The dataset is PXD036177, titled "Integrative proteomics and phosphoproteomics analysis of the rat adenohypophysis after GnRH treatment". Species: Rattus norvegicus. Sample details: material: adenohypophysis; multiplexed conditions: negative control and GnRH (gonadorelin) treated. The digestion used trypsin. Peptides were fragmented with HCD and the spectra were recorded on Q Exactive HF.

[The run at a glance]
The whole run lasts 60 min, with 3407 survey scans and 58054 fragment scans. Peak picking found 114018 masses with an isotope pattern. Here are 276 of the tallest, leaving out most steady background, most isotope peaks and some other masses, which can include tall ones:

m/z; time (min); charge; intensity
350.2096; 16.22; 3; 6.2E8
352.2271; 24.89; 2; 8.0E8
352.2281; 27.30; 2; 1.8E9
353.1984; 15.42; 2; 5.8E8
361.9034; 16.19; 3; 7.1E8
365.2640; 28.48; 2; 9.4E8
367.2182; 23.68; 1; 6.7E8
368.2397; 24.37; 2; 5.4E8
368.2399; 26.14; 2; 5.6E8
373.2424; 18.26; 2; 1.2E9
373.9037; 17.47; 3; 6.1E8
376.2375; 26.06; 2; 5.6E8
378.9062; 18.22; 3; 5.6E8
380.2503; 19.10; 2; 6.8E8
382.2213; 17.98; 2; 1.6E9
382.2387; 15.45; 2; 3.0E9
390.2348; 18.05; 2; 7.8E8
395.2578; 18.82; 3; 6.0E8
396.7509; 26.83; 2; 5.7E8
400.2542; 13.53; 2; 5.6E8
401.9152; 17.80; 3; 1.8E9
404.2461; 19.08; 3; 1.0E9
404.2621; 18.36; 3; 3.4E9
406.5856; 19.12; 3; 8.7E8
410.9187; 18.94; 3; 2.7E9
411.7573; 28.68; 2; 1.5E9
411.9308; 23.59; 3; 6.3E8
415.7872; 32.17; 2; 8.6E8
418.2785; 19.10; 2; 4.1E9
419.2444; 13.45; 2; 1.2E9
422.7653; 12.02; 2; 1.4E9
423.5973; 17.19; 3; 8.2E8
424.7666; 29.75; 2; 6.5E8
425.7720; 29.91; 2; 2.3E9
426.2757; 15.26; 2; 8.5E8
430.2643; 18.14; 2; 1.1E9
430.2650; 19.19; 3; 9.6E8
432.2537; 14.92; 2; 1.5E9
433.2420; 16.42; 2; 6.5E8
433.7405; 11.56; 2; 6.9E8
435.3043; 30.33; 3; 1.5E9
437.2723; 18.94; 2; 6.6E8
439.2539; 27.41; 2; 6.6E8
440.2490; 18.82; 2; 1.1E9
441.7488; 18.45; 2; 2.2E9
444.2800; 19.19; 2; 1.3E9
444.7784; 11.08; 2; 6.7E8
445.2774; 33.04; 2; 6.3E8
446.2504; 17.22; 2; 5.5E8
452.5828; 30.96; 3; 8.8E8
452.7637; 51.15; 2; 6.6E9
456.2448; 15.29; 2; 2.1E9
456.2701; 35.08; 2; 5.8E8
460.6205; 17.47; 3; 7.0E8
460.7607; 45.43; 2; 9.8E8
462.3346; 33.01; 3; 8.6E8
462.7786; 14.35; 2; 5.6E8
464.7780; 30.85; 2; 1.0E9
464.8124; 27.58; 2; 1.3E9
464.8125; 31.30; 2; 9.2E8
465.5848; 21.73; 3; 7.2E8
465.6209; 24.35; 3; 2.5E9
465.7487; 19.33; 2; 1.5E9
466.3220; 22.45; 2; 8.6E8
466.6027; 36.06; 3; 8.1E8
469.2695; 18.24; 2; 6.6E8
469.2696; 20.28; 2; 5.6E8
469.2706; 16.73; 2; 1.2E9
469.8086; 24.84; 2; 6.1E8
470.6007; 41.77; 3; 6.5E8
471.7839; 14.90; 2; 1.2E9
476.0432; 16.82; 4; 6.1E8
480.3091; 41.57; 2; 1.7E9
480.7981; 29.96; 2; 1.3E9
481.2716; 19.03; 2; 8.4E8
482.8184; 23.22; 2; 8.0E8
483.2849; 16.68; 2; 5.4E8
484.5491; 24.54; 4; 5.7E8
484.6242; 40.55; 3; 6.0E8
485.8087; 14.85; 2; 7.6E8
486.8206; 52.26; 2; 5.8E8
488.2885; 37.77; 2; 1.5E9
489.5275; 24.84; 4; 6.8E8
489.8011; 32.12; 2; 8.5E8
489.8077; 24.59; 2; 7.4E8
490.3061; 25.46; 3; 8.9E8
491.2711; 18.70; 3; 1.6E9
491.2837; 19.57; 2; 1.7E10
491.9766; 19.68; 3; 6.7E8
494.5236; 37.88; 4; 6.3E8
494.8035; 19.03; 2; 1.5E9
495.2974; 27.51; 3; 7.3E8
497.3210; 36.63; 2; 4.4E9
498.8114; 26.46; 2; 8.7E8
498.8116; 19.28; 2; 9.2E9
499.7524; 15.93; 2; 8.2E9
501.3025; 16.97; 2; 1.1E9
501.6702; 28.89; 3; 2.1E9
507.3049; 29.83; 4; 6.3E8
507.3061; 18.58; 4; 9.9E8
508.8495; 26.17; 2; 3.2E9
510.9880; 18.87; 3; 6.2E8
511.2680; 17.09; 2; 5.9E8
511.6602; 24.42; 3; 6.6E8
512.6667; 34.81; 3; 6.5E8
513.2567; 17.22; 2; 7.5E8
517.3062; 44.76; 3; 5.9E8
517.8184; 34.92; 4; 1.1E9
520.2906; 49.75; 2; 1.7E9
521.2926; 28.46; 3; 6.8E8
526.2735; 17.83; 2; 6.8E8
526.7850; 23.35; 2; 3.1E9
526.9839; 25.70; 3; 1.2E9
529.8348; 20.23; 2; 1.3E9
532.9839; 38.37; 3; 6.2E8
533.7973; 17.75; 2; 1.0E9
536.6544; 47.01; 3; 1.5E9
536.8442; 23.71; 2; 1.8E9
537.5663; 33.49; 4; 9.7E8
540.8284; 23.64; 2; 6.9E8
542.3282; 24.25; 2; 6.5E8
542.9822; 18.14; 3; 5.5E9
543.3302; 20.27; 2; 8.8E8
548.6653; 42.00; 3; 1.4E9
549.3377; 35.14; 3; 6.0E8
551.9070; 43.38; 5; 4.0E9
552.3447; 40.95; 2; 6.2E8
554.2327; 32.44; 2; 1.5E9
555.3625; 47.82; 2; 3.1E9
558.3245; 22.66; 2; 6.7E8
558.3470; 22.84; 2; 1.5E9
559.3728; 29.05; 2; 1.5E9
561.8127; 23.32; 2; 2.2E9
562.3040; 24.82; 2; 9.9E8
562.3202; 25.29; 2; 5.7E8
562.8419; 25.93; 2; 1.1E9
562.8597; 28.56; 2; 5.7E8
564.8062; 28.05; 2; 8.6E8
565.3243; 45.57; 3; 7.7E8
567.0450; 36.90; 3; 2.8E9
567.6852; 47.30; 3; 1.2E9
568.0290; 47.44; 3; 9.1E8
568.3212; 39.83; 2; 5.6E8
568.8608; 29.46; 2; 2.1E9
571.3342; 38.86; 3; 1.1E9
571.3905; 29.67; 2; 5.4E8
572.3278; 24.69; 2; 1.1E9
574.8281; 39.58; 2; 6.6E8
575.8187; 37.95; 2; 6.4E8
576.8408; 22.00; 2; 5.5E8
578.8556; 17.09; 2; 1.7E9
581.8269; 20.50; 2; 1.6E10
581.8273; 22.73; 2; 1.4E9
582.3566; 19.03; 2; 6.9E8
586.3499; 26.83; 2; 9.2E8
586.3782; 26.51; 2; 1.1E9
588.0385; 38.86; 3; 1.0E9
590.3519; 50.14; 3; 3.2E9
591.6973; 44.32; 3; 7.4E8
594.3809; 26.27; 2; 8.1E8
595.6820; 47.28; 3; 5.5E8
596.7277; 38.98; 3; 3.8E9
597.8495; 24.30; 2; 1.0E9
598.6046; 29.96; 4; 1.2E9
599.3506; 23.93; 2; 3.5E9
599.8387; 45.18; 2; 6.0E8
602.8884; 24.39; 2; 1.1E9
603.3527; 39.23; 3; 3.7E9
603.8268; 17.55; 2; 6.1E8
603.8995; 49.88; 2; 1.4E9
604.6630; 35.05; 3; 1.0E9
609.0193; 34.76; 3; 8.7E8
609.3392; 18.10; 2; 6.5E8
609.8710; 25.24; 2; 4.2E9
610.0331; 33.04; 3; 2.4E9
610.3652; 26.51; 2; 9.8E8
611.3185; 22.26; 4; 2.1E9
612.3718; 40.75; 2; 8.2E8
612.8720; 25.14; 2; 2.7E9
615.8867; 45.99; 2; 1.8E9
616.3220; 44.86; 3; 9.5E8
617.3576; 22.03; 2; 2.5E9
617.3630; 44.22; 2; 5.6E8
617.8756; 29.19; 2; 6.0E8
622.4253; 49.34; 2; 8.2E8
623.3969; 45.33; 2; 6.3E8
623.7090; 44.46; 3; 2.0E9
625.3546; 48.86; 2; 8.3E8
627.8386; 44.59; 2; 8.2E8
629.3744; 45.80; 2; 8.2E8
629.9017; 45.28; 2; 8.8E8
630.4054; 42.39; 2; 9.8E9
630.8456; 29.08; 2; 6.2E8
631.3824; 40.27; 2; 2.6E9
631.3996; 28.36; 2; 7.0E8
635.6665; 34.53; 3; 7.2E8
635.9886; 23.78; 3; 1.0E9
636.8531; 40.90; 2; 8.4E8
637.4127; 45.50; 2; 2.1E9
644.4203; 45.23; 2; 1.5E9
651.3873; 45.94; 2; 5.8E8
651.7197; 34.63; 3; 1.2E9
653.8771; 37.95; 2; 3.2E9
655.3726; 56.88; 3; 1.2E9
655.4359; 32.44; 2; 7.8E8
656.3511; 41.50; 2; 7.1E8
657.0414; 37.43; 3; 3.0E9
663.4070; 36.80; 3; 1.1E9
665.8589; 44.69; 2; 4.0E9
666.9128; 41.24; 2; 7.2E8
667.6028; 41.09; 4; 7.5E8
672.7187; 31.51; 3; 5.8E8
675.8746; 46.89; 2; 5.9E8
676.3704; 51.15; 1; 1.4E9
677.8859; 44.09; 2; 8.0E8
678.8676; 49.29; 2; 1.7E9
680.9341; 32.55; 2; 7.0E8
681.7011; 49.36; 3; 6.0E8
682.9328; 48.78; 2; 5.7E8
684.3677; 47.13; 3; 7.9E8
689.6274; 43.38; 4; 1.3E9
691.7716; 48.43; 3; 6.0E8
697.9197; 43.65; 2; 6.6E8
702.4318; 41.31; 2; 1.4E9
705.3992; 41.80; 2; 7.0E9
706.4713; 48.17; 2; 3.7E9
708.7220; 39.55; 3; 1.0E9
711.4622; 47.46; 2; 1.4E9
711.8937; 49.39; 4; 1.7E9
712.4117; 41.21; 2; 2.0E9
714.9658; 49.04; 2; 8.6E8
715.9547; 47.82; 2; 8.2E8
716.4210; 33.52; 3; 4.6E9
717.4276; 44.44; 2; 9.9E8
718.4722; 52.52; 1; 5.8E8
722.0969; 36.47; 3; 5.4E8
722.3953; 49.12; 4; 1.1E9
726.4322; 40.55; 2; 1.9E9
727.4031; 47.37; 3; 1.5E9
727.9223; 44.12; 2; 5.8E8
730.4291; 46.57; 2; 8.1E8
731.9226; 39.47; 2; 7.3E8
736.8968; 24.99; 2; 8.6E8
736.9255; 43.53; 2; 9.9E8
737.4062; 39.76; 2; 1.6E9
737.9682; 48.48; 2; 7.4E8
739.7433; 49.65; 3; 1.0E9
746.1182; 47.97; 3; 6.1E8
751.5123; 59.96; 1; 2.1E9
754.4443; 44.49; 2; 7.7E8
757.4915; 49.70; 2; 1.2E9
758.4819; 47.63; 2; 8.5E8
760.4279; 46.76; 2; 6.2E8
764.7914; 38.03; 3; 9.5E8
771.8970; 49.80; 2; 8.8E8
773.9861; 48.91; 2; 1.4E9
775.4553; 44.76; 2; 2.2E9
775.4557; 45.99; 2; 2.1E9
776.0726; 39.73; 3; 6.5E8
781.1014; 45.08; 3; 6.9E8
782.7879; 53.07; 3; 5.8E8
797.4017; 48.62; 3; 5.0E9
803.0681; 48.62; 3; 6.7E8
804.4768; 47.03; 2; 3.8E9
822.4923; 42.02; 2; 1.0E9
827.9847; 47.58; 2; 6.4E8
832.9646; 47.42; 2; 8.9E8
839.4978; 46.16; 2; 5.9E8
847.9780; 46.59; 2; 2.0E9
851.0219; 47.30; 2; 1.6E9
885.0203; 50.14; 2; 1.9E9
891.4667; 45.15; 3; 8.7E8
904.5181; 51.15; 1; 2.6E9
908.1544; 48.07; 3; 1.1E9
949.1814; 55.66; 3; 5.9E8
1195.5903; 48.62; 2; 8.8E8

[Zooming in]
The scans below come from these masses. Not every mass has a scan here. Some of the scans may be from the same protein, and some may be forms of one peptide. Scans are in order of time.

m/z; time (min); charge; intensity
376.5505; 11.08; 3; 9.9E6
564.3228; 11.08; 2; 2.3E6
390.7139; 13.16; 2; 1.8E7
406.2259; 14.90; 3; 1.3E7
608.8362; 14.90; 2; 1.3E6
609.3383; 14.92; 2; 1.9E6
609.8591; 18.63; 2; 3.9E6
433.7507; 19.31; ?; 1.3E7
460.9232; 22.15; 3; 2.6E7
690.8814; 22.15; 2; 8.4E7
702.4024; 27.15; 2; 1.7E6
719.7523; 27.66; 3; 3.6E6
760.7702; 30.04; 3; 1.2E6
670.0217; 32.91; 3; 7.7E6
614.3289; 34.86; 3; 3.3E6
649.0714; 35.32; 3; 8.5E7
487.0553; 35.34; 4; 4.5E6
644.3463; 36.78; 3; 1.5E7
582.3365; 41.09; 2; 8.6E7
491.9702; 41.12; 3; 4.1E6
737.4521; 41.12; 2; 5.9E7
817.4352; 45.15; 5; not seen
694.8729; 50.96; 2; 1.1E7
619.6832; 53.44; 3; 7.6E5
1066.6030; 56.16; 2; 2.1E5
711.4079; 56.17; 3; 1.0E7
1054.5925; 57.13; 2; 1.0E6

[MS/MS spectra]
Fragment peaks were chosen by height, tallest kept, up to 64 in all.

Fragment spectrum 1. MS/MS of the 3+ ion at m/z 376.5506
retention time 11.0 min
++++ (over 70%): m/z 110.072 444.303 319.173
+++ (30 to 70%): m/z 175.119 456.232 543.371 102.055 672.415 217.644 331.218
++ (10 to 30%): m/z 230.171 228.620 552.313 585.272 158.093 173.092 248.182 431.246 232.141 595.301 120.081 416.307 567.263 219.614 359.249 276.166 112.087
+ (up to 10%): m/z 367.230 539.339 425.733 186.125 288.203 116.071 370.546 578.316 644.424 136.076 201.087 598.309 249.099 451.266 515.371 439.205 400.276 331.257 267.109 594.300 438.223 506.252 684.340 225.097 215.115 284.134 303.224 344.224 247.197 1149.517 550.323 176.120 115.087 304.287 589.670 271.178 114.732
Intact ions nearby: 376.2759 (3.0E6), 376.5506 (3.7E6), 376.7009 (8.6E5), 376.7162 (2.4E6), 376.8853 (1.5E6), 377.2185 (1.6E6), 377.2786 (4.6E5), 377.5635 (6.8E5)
Ions assigned: 102.055 [imm. E], 110.072 [imm. H], 112.087 [imm. R-NH3], 158.093 [y1-NH3], 175.119 [y1], 176.120 [y1 M+1], 215.115 [y2-NH3], 219.614 [y4-H2O^2], 225.097 [int. HS], 228.620 [y4^2], 230.171 [cleaved tag], 232.141 [y2], 249.099 [int. EH-H2O], 267.109 [int. EH], 284.134 [y5-H2O^2], 303.224 [a1], 319.173 [y3], 331.218 [b1], 370.546 [parent-H2O^3], 416.307 [a2], 438.223 [y4-H2O], 439.205 [y4-NH3], 444.303 [b2], 456.232 [y4], 515.371 [a3], 543.371 [b3], 567.263 [y5-H2O], 585.272 [y5], 644.424 [a4], 672.415 [b4], 684.340 [y6]
Peptide candidates:
1. [TMT6plex]-TLVEHSGR [very high, 99%]

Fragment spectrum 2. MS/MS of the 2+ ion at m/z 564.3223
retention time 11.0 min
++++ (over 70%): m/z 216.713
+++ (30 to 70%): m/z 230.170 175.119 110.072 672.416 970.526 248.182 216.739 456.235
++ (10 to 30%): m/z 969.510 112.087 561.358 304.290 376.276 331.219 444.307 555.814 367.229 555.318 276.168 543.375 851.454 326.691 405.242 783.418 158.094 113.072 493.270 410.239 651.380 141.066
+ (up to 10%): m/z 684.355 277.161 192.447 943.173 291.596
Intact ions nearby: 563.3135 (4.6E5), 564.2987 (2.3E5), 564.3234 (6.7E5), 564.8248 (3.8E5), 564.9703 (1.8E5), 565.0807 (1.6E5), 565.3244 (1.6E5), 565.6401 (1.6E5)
The same neutral mass as scan 1, in a different charge state and at about the same time. Shared peaks include scan 1's b1, b2, b3, b4, y1, y4 and y6.
Ions assigned: 110.072 [imm. H], 112.087 [imm. R-NH3], 158.094 [y1-NH3], 175.119 [y1], 230.170 [cleaved tag], 331.219 [b1], 405.242 [b5^2], 444.307 [b2], 456.235 [y4], 543.375 [b3], 555.318 [parent-H2O^2], 555.814 [parent-NH3^2], 672.416 [b4], 684.355 [y6]
Peptide candidates:
1. [TMT6plex]-TLVEHSGR [very high, 98%]

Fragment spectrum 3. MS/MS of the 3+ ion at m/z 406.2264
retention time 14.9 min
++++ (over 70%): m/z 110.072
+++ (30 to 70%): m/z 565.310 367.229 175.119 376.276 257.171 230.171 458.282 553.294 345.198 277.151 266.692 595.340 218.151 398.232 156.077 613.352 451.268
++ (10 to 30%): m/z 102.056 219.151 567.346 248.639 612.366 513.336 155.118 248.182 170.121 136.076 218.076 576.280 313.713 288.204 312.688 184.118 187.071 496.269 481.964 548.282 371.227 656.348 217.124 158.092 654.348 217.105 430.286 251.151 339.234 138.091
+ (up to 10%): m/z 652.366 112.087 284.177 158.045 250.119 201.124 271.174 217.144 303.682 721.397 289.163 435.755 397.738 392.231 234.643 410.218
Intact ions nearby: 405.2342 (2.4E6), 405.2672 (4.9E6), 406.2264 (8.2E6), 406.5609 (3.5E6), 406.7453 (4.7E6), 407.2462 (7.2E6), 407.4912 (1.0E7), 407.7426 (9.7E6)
Ions assigned: 102.056 [imm. E], 110.072 [imm. H], 112.087 [imm. R-NH3], 136.076 [imm. Y], 158.092 [y1-NH3], 175.119 [y1], 184.118 [b1^2], 230.171 [cleaved tag], 248.639 [b2^2], 271.174 [y2-NH3], 277.151 [b3^2], 288.204 [y2], 339.234 [a1], 367.229 [b1], 451.268 [y3], 496.269 [b2], 548.282 [y4-NH3], 553.294 [b3], 565.310 [y4], 652.366 [b4], 721.397 [y6]
Peptide candidates:
1. [TMT6plex]-HEGVNYIR [very high, 99%]

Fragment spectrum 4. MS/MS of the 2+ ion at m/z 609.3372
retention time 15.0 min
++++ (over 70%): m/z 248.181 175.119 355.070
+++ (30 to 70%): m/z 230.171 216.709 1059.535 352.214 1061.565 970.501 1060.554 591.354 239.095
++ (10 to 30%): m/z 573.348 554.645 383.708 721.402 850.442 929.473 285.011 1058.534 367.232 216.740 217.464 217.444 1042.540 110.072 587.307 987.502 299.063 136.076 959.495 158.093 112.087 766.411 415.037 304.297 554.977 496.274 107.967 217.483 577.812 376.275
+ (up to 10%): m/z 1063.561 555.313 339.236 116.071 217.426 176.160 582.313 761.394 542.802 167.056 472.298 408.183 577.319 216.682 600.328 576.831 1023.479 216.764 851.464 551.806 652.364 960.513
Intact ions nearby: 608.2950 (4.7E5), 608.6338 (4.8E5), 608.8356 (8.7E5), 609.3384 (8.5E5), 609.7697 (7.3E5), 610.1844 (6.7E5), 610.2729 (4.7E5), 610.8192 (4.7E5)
Ions assigned: 110.072 [imm. H], 112.087 [imm. R-NH3], 136.076 [imm. Y], 158.093 [y1-NH3], 175.119 [y1], 230.171 [cleaved tag], 339.236 [a1], 367.232 [b1], 383.708 [b5^2], 496.274 [b2], 600.328 [parent-NH3^2], 652.364 [b4], 721.402 [y6], 766.411 [b5], 850.442 [y7], 929.473 [b6]
Peptide candidates:
1. [TMT6plex]-HEGVNYIR selected as M+1 [very high, 99%]

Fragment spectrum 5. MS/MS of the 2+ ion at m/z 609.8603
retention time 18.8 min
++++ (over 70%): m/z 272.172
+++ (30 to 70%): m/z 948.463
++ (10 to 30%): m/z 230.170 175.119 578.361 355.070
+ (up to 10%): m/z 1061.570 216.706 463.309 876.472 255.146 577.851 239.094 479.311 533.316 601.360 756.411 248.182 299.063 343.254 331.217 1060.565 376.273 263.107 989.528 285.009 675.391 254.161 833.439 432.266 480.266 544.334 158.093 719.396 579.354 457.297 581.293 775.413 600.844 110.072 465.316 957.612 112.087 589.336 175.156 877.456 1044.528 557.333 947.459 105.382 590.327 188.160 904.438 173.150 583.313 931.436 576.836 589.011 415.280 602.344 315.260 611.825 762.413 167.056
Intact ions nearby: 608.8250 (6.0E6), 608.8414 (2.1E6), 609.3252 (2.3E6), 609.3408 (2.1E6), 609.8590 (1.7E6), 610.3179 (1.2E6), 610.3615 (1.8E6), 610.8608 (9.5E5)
Ions assigned: 230.170 [cleaved tag], 315.260 [a1], 343.254 [b1], 376.273 [y1], 457.297 [b2], 463.309 [y2], 544.334 [b3], 600.844 [parent-H2O^2], 675.391 [y4], 756.411 [b5], 762.413 [y5], 876.472 [y6]
Peptide candidates:
1. [TMT6plex]-INSPN[Deamidated]SK[TMT6plex] [low, 55%]

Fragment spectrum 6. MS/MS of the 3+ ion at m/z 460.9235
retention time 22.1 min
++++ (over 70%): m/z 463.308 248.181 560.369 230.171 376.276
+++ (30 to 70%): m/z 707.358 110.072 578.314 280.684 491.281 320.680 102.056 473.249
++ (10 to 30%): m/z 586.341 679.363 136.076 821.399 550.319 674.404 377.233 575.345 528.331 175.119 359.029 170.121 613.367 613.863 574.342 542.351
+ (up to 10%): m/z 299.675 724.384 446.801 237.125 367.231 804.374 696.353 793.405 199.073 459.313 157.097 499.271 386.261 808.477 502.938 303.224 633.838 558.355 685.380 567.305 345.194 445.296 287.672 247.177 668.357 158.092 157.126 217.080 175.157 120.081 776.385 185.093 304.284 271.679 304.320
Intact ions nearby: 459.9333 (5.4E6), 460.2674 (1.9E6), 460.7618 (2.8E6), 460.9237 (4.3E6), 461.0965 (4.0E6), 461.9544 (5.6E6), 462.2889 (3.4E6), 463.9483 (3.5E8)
Ions assigned: 102.056 [imm. E], 120.081 [imm. F], 157.097 [int. PS-CO], 185.093 [int. PS], 199.073 [int. SE-H2O], 217.080 [int. SE], 230.171 [cleaved tag], 271.679 [y3-H2O^2], 280.684 [y3^2], 376.276 [y1], 445.296 [y2-H2O], 463.308 [y2], 491.281 [b2], 542.351 [y3-H2O], 550.319 [a3], 578.314 [b3], 674.404 [y4], 679.363 [a4], 707.358 [b4], 793.405 [a5], 804.374 [b5-NH3], 821.399 [b5]
Peptide candidates:
1. [TMT6plex]-FNSENPSK[TMT6plex] [very high, 99%]

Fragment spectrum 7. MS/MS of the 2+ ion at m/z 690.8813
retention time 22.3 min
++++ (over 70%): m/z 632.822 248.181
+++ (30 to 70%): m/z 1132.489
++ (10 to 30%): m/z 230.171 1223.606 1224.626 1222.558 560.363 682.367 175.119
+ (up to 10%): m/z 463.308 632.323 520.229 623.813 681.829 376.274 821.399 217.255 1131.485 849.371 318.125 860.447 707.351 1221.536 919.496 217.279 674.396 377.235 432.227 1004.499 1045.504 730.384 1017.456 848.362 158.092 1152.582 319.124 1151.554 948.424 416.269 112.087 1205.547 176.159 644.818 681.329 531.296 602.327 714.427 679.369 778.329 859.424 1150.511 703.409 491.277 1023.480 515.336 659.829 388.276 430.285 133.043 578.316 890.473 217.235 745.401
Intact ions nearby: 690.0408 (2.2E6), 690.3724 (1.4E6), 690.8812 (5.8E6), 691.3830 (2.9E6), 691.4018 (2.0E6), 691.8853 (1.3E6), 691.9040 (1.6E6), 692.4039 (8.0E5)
Same neutral mass as scan 6, at another charge and at about the same time. Recurring here: scan 6's b2, b3, b4, b5, y1, y2 and y4.
Ions assigned: 230.171 [cleaved tag], 376.274 [y1], 377.235 [b1], 463.308 [y2], 491.277 [b2], 560.363 [y3], 578.316 [b3], 674.396 [y4], 682.367 [parent-NH3^2], 707.351 [b4], 821.399 [b5], 890.473 [y6], 1004.499 [y7]
Peptide candidates:
1. [TMT6plex]-FNSENPSK[TMT6plex] [high, 90%]

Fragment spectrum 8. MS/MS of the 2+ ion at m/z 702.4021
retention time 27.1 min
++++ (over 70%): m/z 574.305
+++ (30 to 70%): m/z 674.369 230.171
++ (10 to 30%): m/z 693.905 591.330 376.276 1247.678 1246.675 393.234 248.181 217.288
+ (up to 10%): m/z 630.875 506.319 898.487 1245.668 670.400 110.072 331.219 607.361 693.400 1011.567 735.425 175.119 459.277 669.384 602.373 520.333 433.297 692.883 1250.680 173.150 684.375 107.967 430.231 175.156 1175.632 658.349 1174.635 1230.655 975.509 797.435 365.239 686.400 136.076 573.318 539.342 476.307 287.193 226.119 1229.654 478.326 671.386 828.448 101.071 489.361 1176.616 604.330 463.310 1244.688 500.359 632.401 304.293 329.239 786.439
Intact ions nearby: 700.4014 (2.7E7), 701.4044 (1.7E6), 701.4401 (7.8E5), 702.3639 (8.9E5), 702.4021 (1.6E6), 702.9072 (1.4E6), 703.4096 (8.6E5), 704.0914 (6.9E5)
Ions assigned: 101.071 [imm. Q], 136.076 [imm. Y], 230.171 [cleaved tag], 365.239 [a1], 376.276 [y1], 393.234 [b1], 463.310 [y2], 478.326 [a2], 506.319 [b2], 520.333 [y3], 607.361 [y4], 669.384 [b3], 693.400 [parent-H2O^2], 735.425 [y5], 797.435 [b4], 898.487 [y6], 1011.567 [y7]
Peptide candidates:
1. [TMT6plex]-YIYQSGSK[TMT6plex] [very high, 99%]

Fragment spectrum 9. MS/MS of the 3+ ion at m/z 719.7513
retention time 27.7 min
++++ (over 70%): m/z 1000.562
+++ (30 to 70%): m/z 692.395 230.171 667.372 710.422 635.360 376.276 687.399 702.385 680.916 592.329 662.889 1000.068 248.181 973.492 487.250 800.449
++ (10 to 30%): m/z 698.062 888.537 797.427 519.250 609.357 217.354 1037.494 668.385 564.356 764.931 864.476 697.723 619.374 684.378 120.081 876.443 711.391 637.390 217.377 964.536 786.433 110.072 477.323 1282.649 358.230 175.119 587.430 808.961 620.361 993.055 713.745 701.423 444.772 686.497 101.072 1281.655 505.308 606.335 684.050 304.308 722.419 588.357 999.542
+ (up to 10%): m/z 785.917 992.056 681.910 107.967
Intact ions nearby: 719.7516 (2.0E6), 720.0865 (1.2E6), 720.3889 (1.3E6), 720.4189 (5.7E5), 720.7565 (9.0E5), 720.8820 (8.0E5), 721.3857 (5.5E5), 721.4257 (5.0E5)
Ions assigned: 230.171 [cleaved tag], 376.276 [y1], 444.772 [b3^2], 587.430 [b1], 635.360 [y6^2], 668.385 [y3], 680.916 [b5^2], 713.745 [parent-H2O^3], 785.917 [y8^2], 797.427 [y4], 888.537 [b3]
Peptide candidates:
1. [TMT6plex]-K[TMT6plex]WDK[TMT6plex]DEYEK[TMT6plex] [very high, 99%]

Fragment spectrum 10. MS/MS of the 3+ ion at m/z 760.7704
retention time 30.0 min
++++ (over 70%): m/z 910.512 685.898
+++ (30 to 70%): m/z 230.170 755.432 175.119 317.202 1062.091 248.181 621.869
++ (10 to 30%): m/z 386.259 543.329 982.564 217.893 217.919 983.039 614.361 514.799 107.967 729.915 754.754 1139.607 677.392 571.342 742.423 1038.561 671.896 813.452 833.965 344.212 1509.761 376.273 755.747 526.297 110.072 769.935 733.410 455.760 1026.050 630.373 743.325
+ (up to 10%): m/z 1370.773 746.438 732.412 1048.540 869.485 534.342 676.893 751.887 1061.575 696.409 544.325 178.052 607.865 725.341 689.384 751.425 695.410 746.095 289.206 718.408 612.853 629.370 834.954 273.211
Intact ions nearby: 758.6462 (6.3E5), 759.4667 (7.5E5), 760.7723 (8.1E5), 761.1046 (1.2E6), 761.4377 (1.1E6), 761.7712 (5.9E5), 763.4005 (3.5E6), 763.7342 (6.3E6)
Ions assigned: 175.119 [y1], 230.170 [cleaved tag], 289.206 [a1], 317.202 [b1], 386.259 [b3^2], 455.760 [y9^2], 514.799 [b5^2], 526.297 [y5-NH3], 543.329 [y5], 571.342 [b6^2], 612.853 [b7-H2O^2], 614.361 [y6], 621.869 [b7^2], 676.893 [b8-H2O^2], 677.392 [b8-NH3^2], 685.898 [b8^2], 742.423 [y7], 754.754 [parent-H2O^3], 769.935 [b10^2], 813.452 [y8], 833.965 [b11^2], 869.485 [b12^2], 910.512 [y9], 982.564 [y16^2], 1038.561 [y10], 1139.607 [y11], 1370.773 [b8], 1509.761 [y14]
Peptide candidates:
1. [TMT6plex]-SPK[TMT6plex]PC[Carbamidomethyl]LTQPAQAPGTLR [very high, 99%]

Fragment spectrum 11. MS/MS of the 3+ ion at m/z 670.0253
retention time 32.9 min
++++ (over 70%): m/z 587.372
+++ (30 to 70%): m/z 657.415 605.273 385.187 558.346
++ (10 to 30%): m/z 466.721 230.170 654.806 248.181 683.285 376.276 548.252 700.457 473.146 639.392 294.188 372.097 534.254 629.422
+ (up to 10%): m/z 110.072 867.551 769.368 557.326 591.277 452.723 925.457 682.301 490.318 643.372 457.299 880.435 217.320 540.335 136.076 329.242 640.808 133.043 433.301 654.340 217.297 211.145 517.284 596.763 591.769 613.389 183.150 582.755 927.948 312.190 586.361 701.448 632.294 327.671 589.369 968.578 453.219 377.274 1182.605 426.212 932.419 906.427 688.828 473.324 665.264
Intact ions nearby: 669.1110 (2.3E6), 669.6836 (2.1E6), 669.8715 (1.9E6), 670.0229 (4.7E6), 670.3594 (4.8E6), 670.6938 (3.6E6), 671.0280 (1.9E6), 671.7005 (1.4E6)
Ions assigned: 110.072 [imm. H], 136.076 [imm. Y], 183.150 [int. IP-CO], 211.145 [int. IP], 230.170 [cleaved tag], 294.188 [y3^2], 327.671 [b4^2], 376.276 [y1], 385.187 [b5^2], 466.721 [b6^2], 490.318 [y2], 517.284 [b3], 548.252 [b7^2], 587.372 [y3], 596.763 [b8-NH3^2], 605.273 [b8^2], 654.340 [b4], 654.806 [b9^2], 700.457 [y4], 769.368 [b5]
Peptide candidates:
1. [TMT6plex]-SEAHDYYNVIPNK[TMT6plex] [very high, 99%]

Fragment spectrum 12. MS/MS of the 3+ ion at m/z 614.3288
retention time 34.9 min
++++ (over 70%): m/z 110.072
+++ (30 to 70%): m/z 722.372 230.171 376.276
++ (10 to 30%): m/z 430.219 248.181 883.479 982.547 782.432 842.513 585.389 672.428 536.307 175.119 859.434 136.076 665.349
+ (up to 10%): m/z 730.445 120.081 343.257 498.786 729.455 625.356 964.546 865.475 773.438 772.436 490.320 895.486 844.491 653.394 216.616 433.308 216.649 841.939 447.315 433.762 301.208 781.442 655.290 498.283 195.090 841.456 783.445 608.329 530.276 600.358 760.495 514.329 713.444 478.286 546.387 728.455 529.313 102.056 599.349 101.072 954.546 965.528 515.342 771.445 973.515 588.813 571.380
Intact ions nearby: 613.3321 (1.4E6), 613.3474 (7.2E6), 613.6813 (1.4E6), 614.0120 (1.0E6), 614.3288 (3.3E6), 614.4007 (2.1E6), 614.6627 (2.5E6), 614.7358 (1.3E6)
Ions assigned: 102.056 [imm. E], 110.072 [imm. H], 120.081 [imm. F], 136.076 [imm. Y], 195.090 [int. HG], 230.171 [cleaved tag], 343.257 [b1], 376.276 [y1], 430.219 [y5^2], 490.320 [b2], 530.276 [y7^2], 536.307 [y2], 588.813 [b8^2], 608.329 [parent-H2O^3], 653.394 [b3], 665.349 [y3], 722.372 [y4], 782.432 [b4], 859.434 [y5], 865.475 [b5-H2O], 883.479 [b5], 954.546 [a6], 964.546 [b6-H2O], 982.547 [b6]
Peptide candidates:
1. [TMT6plex]-IFYETVHGQ[Deamidated]C[Carbamidomethyl]K[TMT6plex] [very high, 99%]

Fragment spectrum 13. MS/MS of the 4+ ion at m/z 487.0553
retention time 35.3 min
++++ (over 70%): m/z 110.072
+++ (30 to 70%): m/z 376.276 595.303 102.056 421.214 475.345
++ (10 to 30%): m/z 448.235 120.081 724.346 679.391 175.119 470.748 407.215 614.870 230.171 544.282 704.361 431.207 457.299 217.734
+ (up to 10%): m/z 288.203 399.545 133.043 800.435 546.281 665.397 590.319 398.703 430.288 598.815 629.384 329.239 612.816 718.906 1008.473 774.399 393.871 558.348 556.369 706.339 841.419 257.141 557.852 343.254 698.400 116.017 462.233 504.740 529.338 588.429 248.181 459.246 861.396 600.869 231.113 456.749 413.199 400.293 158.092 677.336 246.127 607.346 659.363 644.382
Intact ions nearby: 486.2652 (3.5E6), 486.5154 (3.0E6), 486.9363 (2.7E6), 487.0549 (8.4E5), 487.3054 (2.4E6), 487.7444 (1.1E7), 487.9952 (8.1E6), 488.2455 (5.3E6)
Ions assigned: 102.056 [imm. E], 230.171 [cleaved tag], 329.239 [b1], 376.276 [y1], 400.293 [b3^2], 475.345 [y2], 529.338 [b5^2], 557.852 [b6^2], 588.429 [y3], 614.870 [b7^2], 679.391 [b8^2]
Peptide candidates:
1. [TMT6plex]-VLK[TMT6plex]EEGNELVK[TMT6plex] [very high, 99%]
Likely also present: [TMT6plex]-LSC[Carbamidomethyl]NHVFHEFC[Carbamidomethyl]IR, 4+, precursor 487.74. Ions: 175.119 [y1], 288.203 [y2], 430.288 [b2], 448.235 [y3], 590.319 [b3], 595.303 [y4], 704.361 [b4], 724.346 [y5], 841.419 [b5], 1008.473 [y7]

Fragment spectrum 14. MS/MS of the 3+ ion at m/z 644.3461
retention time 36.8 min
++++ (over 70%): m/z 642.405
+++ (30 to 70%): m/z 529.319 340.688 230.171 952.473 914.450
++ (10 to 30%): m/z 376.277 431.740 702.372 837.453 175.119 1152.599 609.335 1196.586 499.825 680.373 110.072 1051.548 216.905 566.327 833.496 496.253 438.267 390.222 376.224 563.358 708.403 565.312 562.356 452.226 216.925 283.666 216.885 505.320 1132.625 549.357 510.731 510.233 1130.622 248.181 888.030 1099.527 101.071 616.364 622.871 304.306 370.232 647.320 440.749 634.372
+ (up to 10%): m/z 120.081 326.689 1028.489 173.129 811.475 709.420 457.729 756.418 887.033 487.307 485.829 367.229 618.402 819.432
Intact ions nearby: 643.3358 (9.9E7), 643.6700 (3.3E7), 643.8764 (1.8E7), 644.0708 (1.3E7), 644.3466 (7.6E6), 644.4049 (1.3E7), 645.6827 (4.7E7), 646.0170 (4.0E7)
Ions assigned: 101.071 [imm. Q], 110.072 [imm. H], 175.119 [y1], 230.171 [cleaved tag], 283.666 [b3^2], 340.688 [b4^2], 367.229 [b1], 390.222 [b5^2], 431.740 [b6-H2O^2], 438.267 [b2], 440.749 [b6^2], 496.253 [y4], 566.327 [b3], 609.335 [y5], 680.373 [b4], 708.403 [y6], 819.432 [y7-H2O], 837.453 [y7], 952.473 [y8], 1051.548 [y9], 1152.599 [y10]
Peptide candidates:
1. [TMT6plex]-HAQNVTVDEVISAYR [very high, 99%]

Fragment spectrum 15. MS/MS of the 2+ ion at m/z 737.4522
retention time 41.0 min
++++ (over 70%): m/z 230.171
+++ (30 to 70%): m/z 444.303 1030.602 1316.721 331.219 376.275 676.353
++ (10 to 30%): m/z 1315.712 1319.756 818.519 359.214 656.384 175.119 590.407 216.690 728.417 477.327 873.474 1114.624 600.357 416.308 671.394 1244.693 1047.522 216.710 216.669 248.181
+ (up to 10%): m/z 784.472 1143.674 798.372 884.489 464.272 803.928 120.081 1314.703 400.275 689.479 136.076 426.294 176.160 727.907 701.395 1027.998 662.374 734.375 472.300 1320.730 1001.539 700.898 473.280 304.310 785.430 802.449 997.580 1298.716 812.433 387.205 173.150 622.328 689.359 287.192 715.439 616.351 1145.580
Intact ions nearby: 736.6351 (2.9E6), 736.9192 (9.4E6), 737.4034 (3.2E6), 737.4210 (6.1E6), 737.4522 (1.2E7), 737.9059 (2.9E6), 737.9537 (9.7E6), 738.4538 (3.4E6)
Ions assigned: 230.171 [cleaved tag], 331.219 [b1], 376.275 [y1], 416.308 [a2], 426.294 [b2-H2O], 444.303 [b2], 477.327 [y2], 590.407 [y3], 656.384 [b4], 689.479 [y4], 785.430 [b5], 818.519 [y5], 884.489 [b6], 997.580 [b7], 1030.602 [y7], 1143.674 [y8]
Peptide candidates:
1. [TMT6plex]-TLPDEVLTK[TMT6plex] [very high, 99%]
Likely also present: [TMT6plex]-ELQALSEQLGR, 2+, precursor 736.92. Ions: 175.119 [y1], 472.300 [b2], 600.357 [b3], 671.394 [b4], 689.359 [y6], 802.449 [y7], 1001.539 [y9], 1114.624 [y10], 1298.716 [b10]

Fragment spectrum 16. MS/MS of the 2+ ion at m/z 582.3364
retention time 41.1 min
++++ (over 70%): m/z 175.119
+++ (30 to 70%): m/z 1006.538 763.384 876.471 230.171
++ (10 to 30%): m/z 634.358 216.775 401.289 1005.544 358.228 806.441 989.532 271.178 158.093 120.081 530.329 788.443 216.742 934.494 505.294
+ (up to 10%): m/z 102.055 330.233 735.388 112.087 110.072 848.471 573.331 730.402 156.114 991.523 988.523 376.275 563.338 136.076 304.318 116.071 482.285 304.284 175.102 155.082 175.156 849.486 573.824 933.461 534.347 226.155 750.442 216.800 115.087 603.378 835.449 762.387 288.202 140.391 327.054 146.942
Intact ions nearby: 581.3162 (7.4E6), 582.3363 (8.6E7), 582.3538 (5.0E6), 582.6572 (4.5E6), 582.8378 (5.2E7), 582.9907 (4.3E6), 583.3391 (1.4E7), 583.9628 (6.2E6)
Ions assigned: 102.055 [imm. E], 112.087 [imm. R-NH3], 120.081 [imm. F], 158.093 [y1-NH3], 175.119 [y1], 230.171 [cleaved tag], 271.178 [y2-NH3], 288.202 [y2], 330.233 [a1], 358.228 [b1], 401.289 [y3], 505.294 [b2], 530.329 [y4], 573.331 [parent-H2O^2], 573.824 [parent-NH3^2], 735.388 [a4], 763.384 [b4], 788.443 [y6-H2O], 806.441 [y6], 848.471 [a5], 876.471 [b5], 989.532 [b6]
Peptide candidates:
1. [TMT6plex]-QFEELLR [very high, 99%]

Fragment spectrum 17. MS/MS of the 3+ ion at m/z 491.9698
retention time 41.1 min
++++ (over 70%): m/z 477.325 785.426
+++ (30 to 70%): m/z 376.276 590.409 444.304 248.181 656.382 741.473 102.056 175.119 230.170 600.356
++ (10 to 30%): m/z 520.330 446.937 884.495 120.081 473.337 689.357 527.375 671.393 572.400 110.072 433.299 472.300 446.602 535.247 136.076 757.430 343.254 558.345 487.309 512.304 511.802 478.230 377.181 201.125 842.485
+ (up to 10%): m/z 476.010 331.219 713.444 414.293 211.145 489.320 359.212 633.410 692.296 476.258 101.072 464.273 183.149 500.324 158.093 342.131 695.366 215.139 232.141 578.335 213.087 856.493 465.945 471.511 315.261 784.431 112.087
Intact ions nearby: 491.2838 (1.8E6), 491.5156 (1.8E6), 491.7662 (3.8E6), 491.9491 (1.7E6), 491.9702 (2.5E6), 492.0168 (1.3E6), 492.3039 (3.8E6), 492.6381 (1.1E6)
The same neutral mass as scan 15, at another charge and at about the same time. The peaks in common include scan 15's b1, b2, b4, b5, b6, y1, y2 and y3.
Ions assigned: 102.056 [imm. E], 230.170 [cleaved tag], 331.219 [b1], 342.131 [int. PDE], 376.276 [y1], 444.304 [b2], 477.325 [y2], 572.400 [y3-H2O], 590.409 [y3], 656.382 [b4], 757.430 [a5], 785.426 [b5], 884.495 [b6]
Peptide candidates:
1. [TMT6plex]-TLPDEVLTK[TMT6plex] [very high, 99%]

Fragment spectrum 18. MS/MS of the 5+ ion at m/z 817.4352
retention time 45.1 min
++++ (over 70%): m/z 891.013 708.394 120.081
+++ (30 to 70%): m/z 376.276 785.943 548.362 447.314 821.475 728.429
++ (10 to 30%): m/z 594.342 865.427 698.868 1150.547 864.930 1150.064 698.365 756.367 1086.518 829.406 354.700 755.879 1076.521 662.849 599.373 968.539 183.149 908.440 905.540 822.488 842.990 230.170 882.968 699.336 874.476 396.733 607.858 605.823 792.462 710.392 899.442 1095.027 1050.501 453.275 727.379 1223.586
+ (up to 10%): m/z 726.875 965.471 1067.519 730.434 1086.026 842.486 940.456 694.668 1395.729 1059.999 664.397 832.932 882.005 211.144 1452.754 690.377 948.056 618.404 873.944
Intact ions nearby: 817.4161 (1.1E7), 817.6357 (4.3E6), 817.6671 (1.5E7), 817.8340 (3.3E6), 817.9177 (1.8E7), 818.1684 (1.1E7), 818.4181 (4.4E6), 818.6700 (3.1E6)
Ions assigned: 120.081 [imm. F], 183.149 [int. LP-CO], 211.144 [int. LP], 230.170 [cleaved tag], 376.276 [y1], 594.342 [y14^3], 607.858 [y9^2], 664.397 [y10^2], 699.336 [b10^2], 728.429 [y11^2], 755.879 [b11^2], 785.943 [y12^2], 829.406 [b12^2], 842.486 [y13^2], 842.990 [y13^2 M+1], 864.930 [b13^2], 865.427 [b13^2 M+1], 874.476 [b6], 882.005 [y14-H2O^2], 891.013 [y14^2], 899.442 [b14-H2O^2], 908.440 [b14^2], 965.471 [b15^2], 1050.501 [b17-H2O^2], 1086.026 [b18-H2O^2], 1086.518 [b18-NH3^2], 1095.027 [b18^2]
Peptide candidates:
1. [TMT6plex]-EVESVTPEHC[Carbamidomethyl]IFASNTSALPIN[Deamidated]QIAAVSQRPEK[TMT6plex] selected as M+1 [high, 85%]

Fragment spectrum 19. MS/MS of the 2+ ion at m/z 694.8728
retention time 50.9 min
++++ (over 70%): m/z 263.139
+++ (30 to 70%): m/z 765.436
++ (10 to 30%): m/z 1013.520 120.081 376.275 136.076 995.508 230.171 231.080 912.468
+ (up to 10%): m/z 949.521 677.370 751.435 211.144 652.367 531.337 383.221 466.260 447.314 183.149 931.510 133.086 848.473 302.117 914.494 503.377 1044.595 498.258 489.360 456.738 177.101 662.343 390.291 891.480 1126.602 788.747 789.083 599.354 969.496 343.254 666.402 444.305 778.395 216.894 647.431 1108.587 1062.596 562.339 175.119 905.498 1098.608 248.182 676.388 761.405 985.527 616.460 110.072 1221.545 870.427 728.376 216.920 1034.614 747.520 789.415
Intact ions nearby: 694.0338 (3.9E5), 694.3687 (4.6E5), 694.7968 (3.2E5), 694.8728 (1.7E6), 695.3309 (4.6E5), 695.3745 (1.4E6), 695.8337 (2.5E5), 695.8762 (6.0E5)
Ions assigned: 120.081 [imm. F], 136.076 [imm. Y], 183.149 [int. IP-CO], 211.144 [int. IP], 230.171 [cleaved tag], 263.139 [y2], 343.254 [b1], 444.305 [b2], 531.337 [b3], 676.388 [b4-H2O], 765.436 [b5], 848.473 [b6-CH4SO], 912.468 [b6], 949.521 [b7-CH4SO], 985.527 [a7], 995.508 [b7-H2O], 1013.520 [b7], 1098.608 [a8], 1108.587 [b8-H2O], 1126.602 [b8]
Peptide candidates:
1. [TMT6plex]-LTSYAM[Oxidation]TIPF [very high, 99%]

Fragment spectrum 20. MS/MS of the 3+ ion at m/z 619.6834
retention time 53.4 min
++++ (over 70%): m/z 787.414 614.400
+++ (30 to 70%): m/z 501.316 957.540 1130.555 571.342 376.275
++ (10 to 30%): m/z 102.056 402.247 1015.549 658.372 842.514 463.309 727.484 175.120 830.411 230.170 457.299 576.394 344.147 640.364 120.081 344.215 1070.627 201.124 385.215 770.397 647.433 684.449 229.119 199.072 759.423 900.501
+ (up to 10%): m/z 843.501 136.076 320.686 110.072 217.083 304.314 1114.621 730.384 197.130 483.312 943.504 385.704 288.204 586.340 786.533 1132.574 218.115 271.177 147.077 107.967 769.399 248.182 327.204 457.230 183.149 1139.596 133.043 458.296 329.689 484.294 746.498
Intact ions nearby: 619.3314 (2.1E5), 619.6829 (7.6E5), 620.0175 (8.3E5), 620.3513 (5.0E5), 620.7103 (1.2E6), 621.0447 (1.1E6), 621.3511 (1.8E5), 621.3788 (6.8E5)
Ions assigned: 102.056 [imm. E], 175.120 [y1], 199.072 [int. SE-H2O], 201.124 [int. ID-CO], 217.083 [int. SE], 229.119 [int. ID], 230.170 [cleaved tag], 271.177 [y2-NH3], 288.204 [y2], 327.204 [int. LVN], 344.147 [int. IDN[Deamidated]], 344.215 [b1], 402.247 [y3], 457.230 [int. IDN[Deamidated]I], 457.299 [b2], 484.294 [y4-NH3], 501.316 [y4], 571.342 [b3], 614.400 [y5], 640.364 [b4-H2O], 658.372 [b4], 727.484 [y6], 759.423 [a5], 769.399 [b5-H2O], 770.397 [b5-NH3], 787.414 [b5], 842.514 [y7], 900.501 [b6], 957.540 [y8], 1070.627 [y9], 1130.555 [b8]
Peptide candidates:
1. [TMT6plex]-NLNSEIDN[Deamidated]ILVNLR [very high, 99%]

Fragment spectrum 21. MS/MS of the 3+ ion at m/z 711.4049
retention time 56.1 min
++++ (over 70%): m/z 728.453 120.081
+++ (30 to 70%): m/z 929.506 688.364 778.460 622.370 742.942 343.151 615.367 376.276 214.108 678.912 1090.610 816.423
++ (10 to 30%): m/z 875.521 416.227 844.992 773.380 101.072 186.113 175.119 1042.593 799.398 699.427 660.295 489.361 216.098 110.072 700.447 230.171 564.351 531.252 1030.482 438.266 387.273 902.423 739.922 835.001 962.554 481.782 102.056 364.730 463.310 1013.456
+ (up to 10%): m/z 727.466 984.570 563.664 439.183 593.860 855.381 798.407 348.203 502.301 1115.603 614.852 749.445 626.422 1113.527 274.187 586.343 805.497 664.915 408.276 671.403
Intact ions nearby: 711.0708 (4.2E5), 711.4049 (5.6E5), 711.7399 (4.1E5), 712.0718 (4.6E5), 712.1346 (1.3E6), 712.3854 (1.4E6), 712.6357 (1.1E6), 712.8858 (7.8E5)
Ions assigned: 101.072 [imm. Q], 102.056 [imm. E], 120.081 [imm. F], 175.119 [y1], 230.171 [cleaved tag], 274.187 [y2], 387.273 [y3], 502.301 [y4], 615.367 [b5], 688.364 [y6], 728.453 [b6], 798.407 [y7-H2O], 799.398 [y7-NH3], 816.423 [y7], 875.521 [b7], 929.506 [y8], 962.554 [b8], 1042.593 [y9], 1090.610 [b9]
Peptide candidates:
1. [TMT6plex]-GTLGGLFSQILQGEDIVR [very high, 99%]
Likely also present: [TMT6plex]-LK[TMT6plex]DLEEGIQALM[Oxidation]QELEDGSPR, 4+, precursor 712.13. Ions: 416.227 [y4], 531.252 [y5], 660.295 [y6], 773.380 [y7], 902.423 [y8], 1030.482 [y9]

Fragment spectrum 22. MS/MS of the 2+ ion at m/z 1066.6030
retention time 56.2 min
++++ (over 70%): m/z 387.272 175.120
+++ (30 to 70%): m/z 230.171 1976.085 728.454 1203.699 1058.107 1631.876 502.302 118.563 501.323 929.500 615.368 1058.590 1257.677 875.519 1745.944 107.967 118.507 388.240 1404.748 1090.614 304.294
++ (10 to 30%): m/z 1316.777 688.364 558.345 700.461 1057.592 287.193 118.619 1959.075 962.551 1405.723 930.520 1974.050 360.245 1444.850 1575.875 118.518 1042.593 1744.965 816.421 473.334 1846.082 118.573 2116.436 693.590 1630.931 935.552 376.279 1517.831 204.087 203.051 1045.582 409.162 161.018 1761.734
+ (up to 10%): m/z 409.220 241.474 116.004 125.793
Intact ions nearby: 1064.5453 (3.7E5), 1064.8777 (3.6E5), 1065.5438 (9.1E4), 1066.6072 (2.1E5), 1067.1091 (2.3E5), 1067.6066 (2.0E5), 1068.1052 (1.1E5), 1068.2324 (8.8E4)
The same neutral mass as scan 21, at another charge and at about the same time. Shared peaks include that scan's b9, y1, y3, y4, y6, y7, y8 and y9.
Ions assigned: 175.120 [y1], 230.171 [cleaved tag], 287.193 [b1], 360.245 [a2], 387.272 [y3], 388.240 [b2], 473.334 [a3], 501.323 [b3], 502.302 [y4], 558.345 [b4], 615.368 [b5], 688.364 [y6], 700.461 [a6], 728.454 [b6], 816.421 [y7], 875.519 [b7], 929.500 [y8], 962.551 [b8], 1042.593 [y9], 1057.592 [parent-H2O^2], 1090.614 [b9], 1203.699 [b10], 1257.677 [y11], 1316.777 [b11], 1404.748 [y12], 1444.850 [b12], 1517.831 [y13], 1631.876 [y15], 1744.965 [y16], 1745.944 [b15]
Peptide candidates:
1. [TMT6plex]-GTLGGLFSQILQGEDIVR [very high, 99%]

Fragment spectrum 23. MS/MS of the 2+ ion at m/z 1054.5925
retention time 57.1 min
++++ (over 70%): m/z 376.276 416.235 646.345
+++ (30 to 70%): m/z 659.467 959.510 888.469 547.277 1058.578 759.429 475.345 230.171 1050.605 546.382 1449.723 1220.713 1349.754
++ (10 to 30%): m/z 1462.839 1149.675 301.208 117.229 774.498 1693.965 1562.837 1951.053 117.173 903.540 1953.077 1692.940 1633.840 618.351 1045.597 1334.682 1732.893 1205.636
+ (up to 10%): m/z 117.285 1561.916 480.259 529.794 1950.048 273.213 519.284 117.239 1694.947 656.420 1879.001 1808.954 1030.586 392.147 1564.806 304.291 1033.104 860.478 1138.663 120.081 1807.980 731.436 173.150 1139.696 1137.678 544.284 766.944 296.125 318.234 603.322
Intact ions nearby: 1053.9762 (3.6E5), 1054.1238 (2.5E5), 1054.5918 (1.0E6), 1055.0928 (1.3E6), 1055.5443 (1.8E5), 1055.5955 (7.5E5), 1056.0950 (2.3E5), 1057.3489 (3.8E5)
Ions assigned: 120.081 [imm. F], 230.171 [cleaved tag], 273.213 [a1], 301.208 [b1], 376.276 [y1], 392.147 [int. FED], 416.235 [b2], 475.345 [y2], 519.284 [a3], 546.382 [y3], 547.277 [b3], 618.351 [a4], 646.345 [b4], 659.467 [y4], 731.436 [a5], 759.429 [b5], 774.498 [y5], 860.478 [a6], 888.469 [b6], 903.540 [y6], 959.510 [b7], 1030.586 [a8], 1050.605 [y7], 1058.578 [b8], 1149.675 [y8], 1205.636 [b9], 1220.713 [y9], 1334.682 [b10], 1349.754 [y10], 1449.723 [b11], 1462.839 [y11], 1561.916 [y12], 1633.840 [b13], 1692.940 [y13], 1732.893 [b14], 1807.980 [y14]
Peptide candidates:
1. [TMT6plex]-ADMVIEAVFEDLAVK[TMT6plex] [very high, 99%]

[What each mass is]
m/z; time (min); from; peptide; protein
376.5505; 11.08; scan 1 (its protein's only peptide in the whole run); [TMT6plex]-TLVEHSGR; Btrc (rests on one peptide)
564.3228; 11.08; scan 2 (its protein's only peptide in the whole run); [TMT6plex]-TLVEHSGR; Btrc (rests on one peptide)
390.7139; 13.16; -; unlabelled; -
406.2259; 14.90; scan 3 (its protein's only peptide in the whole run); [TMT6plex]-HEGVNYIR; Jam3 (rests on one peptide)
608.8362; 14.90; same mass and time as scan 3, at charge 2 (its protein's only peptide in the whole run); [TMT6plex]-HEGVNYIR; Jam3 (rests on one peptide)
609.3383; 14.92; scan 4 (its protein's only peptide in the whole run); [TMT6plex]-HEGVNYIR selected as M+1; Jam3 (rests on one peptide)
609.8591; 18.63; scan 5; [TMT6plex]-INSPN[Deamidated]SK[TMT6plex] (uncertain); Hadha, if the peptide is right
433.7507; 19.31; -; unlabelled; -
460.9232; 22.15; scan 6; [TMT6plex]-FNSENPSK[TMT6plex]; Fetub
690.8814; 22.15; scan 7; [TMT6plex]-FNSENPSK[TMT6plex]; Fetub
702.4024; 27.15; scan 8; [TMT6plex]-YIYQSGSK[TMT6plex]; Hadha
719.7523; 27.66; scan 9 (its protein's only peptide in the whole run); [TMT6plex]-K[TMT6plex]WDK[TMT6plex]DEYEK[TMT6plex]; Zmat2 (rests on one peptide)
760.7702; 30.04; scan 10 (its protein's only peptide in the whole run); [TMT6plex]-SPK[TMT6plex]PC[Carbamidomethyl]LTQPAQAPGTLR; Ccdc28b (rests on one peptide)
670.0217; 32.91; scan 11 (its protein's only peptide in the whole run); [TMT6plex]-SEAHDYYNVIPNK[TMT6plex]; Pm20d2 (rests on one peptide)
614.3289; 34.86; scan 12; [TMT6plex]-IFYETVHGQ[Deamidated]C[Carbamidomethyl]K[TMT6plex]; Fetub
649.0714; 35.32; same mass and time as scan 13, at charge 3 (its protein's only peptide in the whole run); [TMT6plex]-VLK[TMT6plex]EEGNELVK[TMT6plex]; Tomm34 (rests on one peptide)
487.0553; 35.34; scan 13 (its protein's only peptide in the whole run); [TMT6plex]-VLK[TMT6plex]EEGNELVK[TMT6plex]; Tomm34 (rests on one peptide)
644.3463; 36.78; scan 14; [TMT6plex]-HAQNVTVDEVISAYR; Ppp1r37
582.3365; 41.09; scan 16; [TMT6plex]-QFEELLR; Glrx3
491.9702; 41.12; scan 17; [TMT6plex]-TLPDEVLTK[TMT6plex]; Api5
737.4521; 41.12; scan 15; [TMT6plex]-TLPDEVLTK[TMT6plex]; Api5
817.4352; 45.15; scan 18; [TMT6plex]-EVESVTPEHC[Carbamidomethyl]IFASNTSALPIN[Deamidated]QIAAVSQRPEK[TMT6plex] selected as M+1; Hadha
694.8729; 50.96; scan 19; [TMT6plex]-LTSYAM[Oxidation]TIPF; Hadha
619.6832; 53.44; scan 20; [TMT6plex]-NLNSEIDN[Deamidated]ILVNLR; Hadha
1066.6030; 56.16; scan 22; [TMT6plex]-GTLGGLFSQILQGEDIVR; Api5
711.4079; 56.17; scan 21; [TMT6plex]-GTLGGLFSQILQGEDIVR; Api5
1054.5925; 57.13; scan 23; [TMT6plex]-ADMVIEAVFEDLAVK[TMT6plex]; Hadha

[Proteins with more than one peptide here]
- Scans 6, 7 and 12: 2 peptides of Fetuin-B (Fetub, Q9QX79). These scans cover residues 111-121 and 179-186 of its 378 residues.
- Scans 8, 18, 19, 20 and 23: 5 peptides of Trifunctional enzyme subunit alpha, mitochondrial (Hadha, Q64428). These scans cover residues 268-277, 441-455, 461-493, 637-644 and 647-660 of its 763 residues. Scan 5 may belong here too.
- Scans 15, 17, 21 and 22: 2 peptides of Apoptosis inhibitor 5 (Api5, B1WC49). These scans cover residues 131-148 and 161-169 of its 524 residues.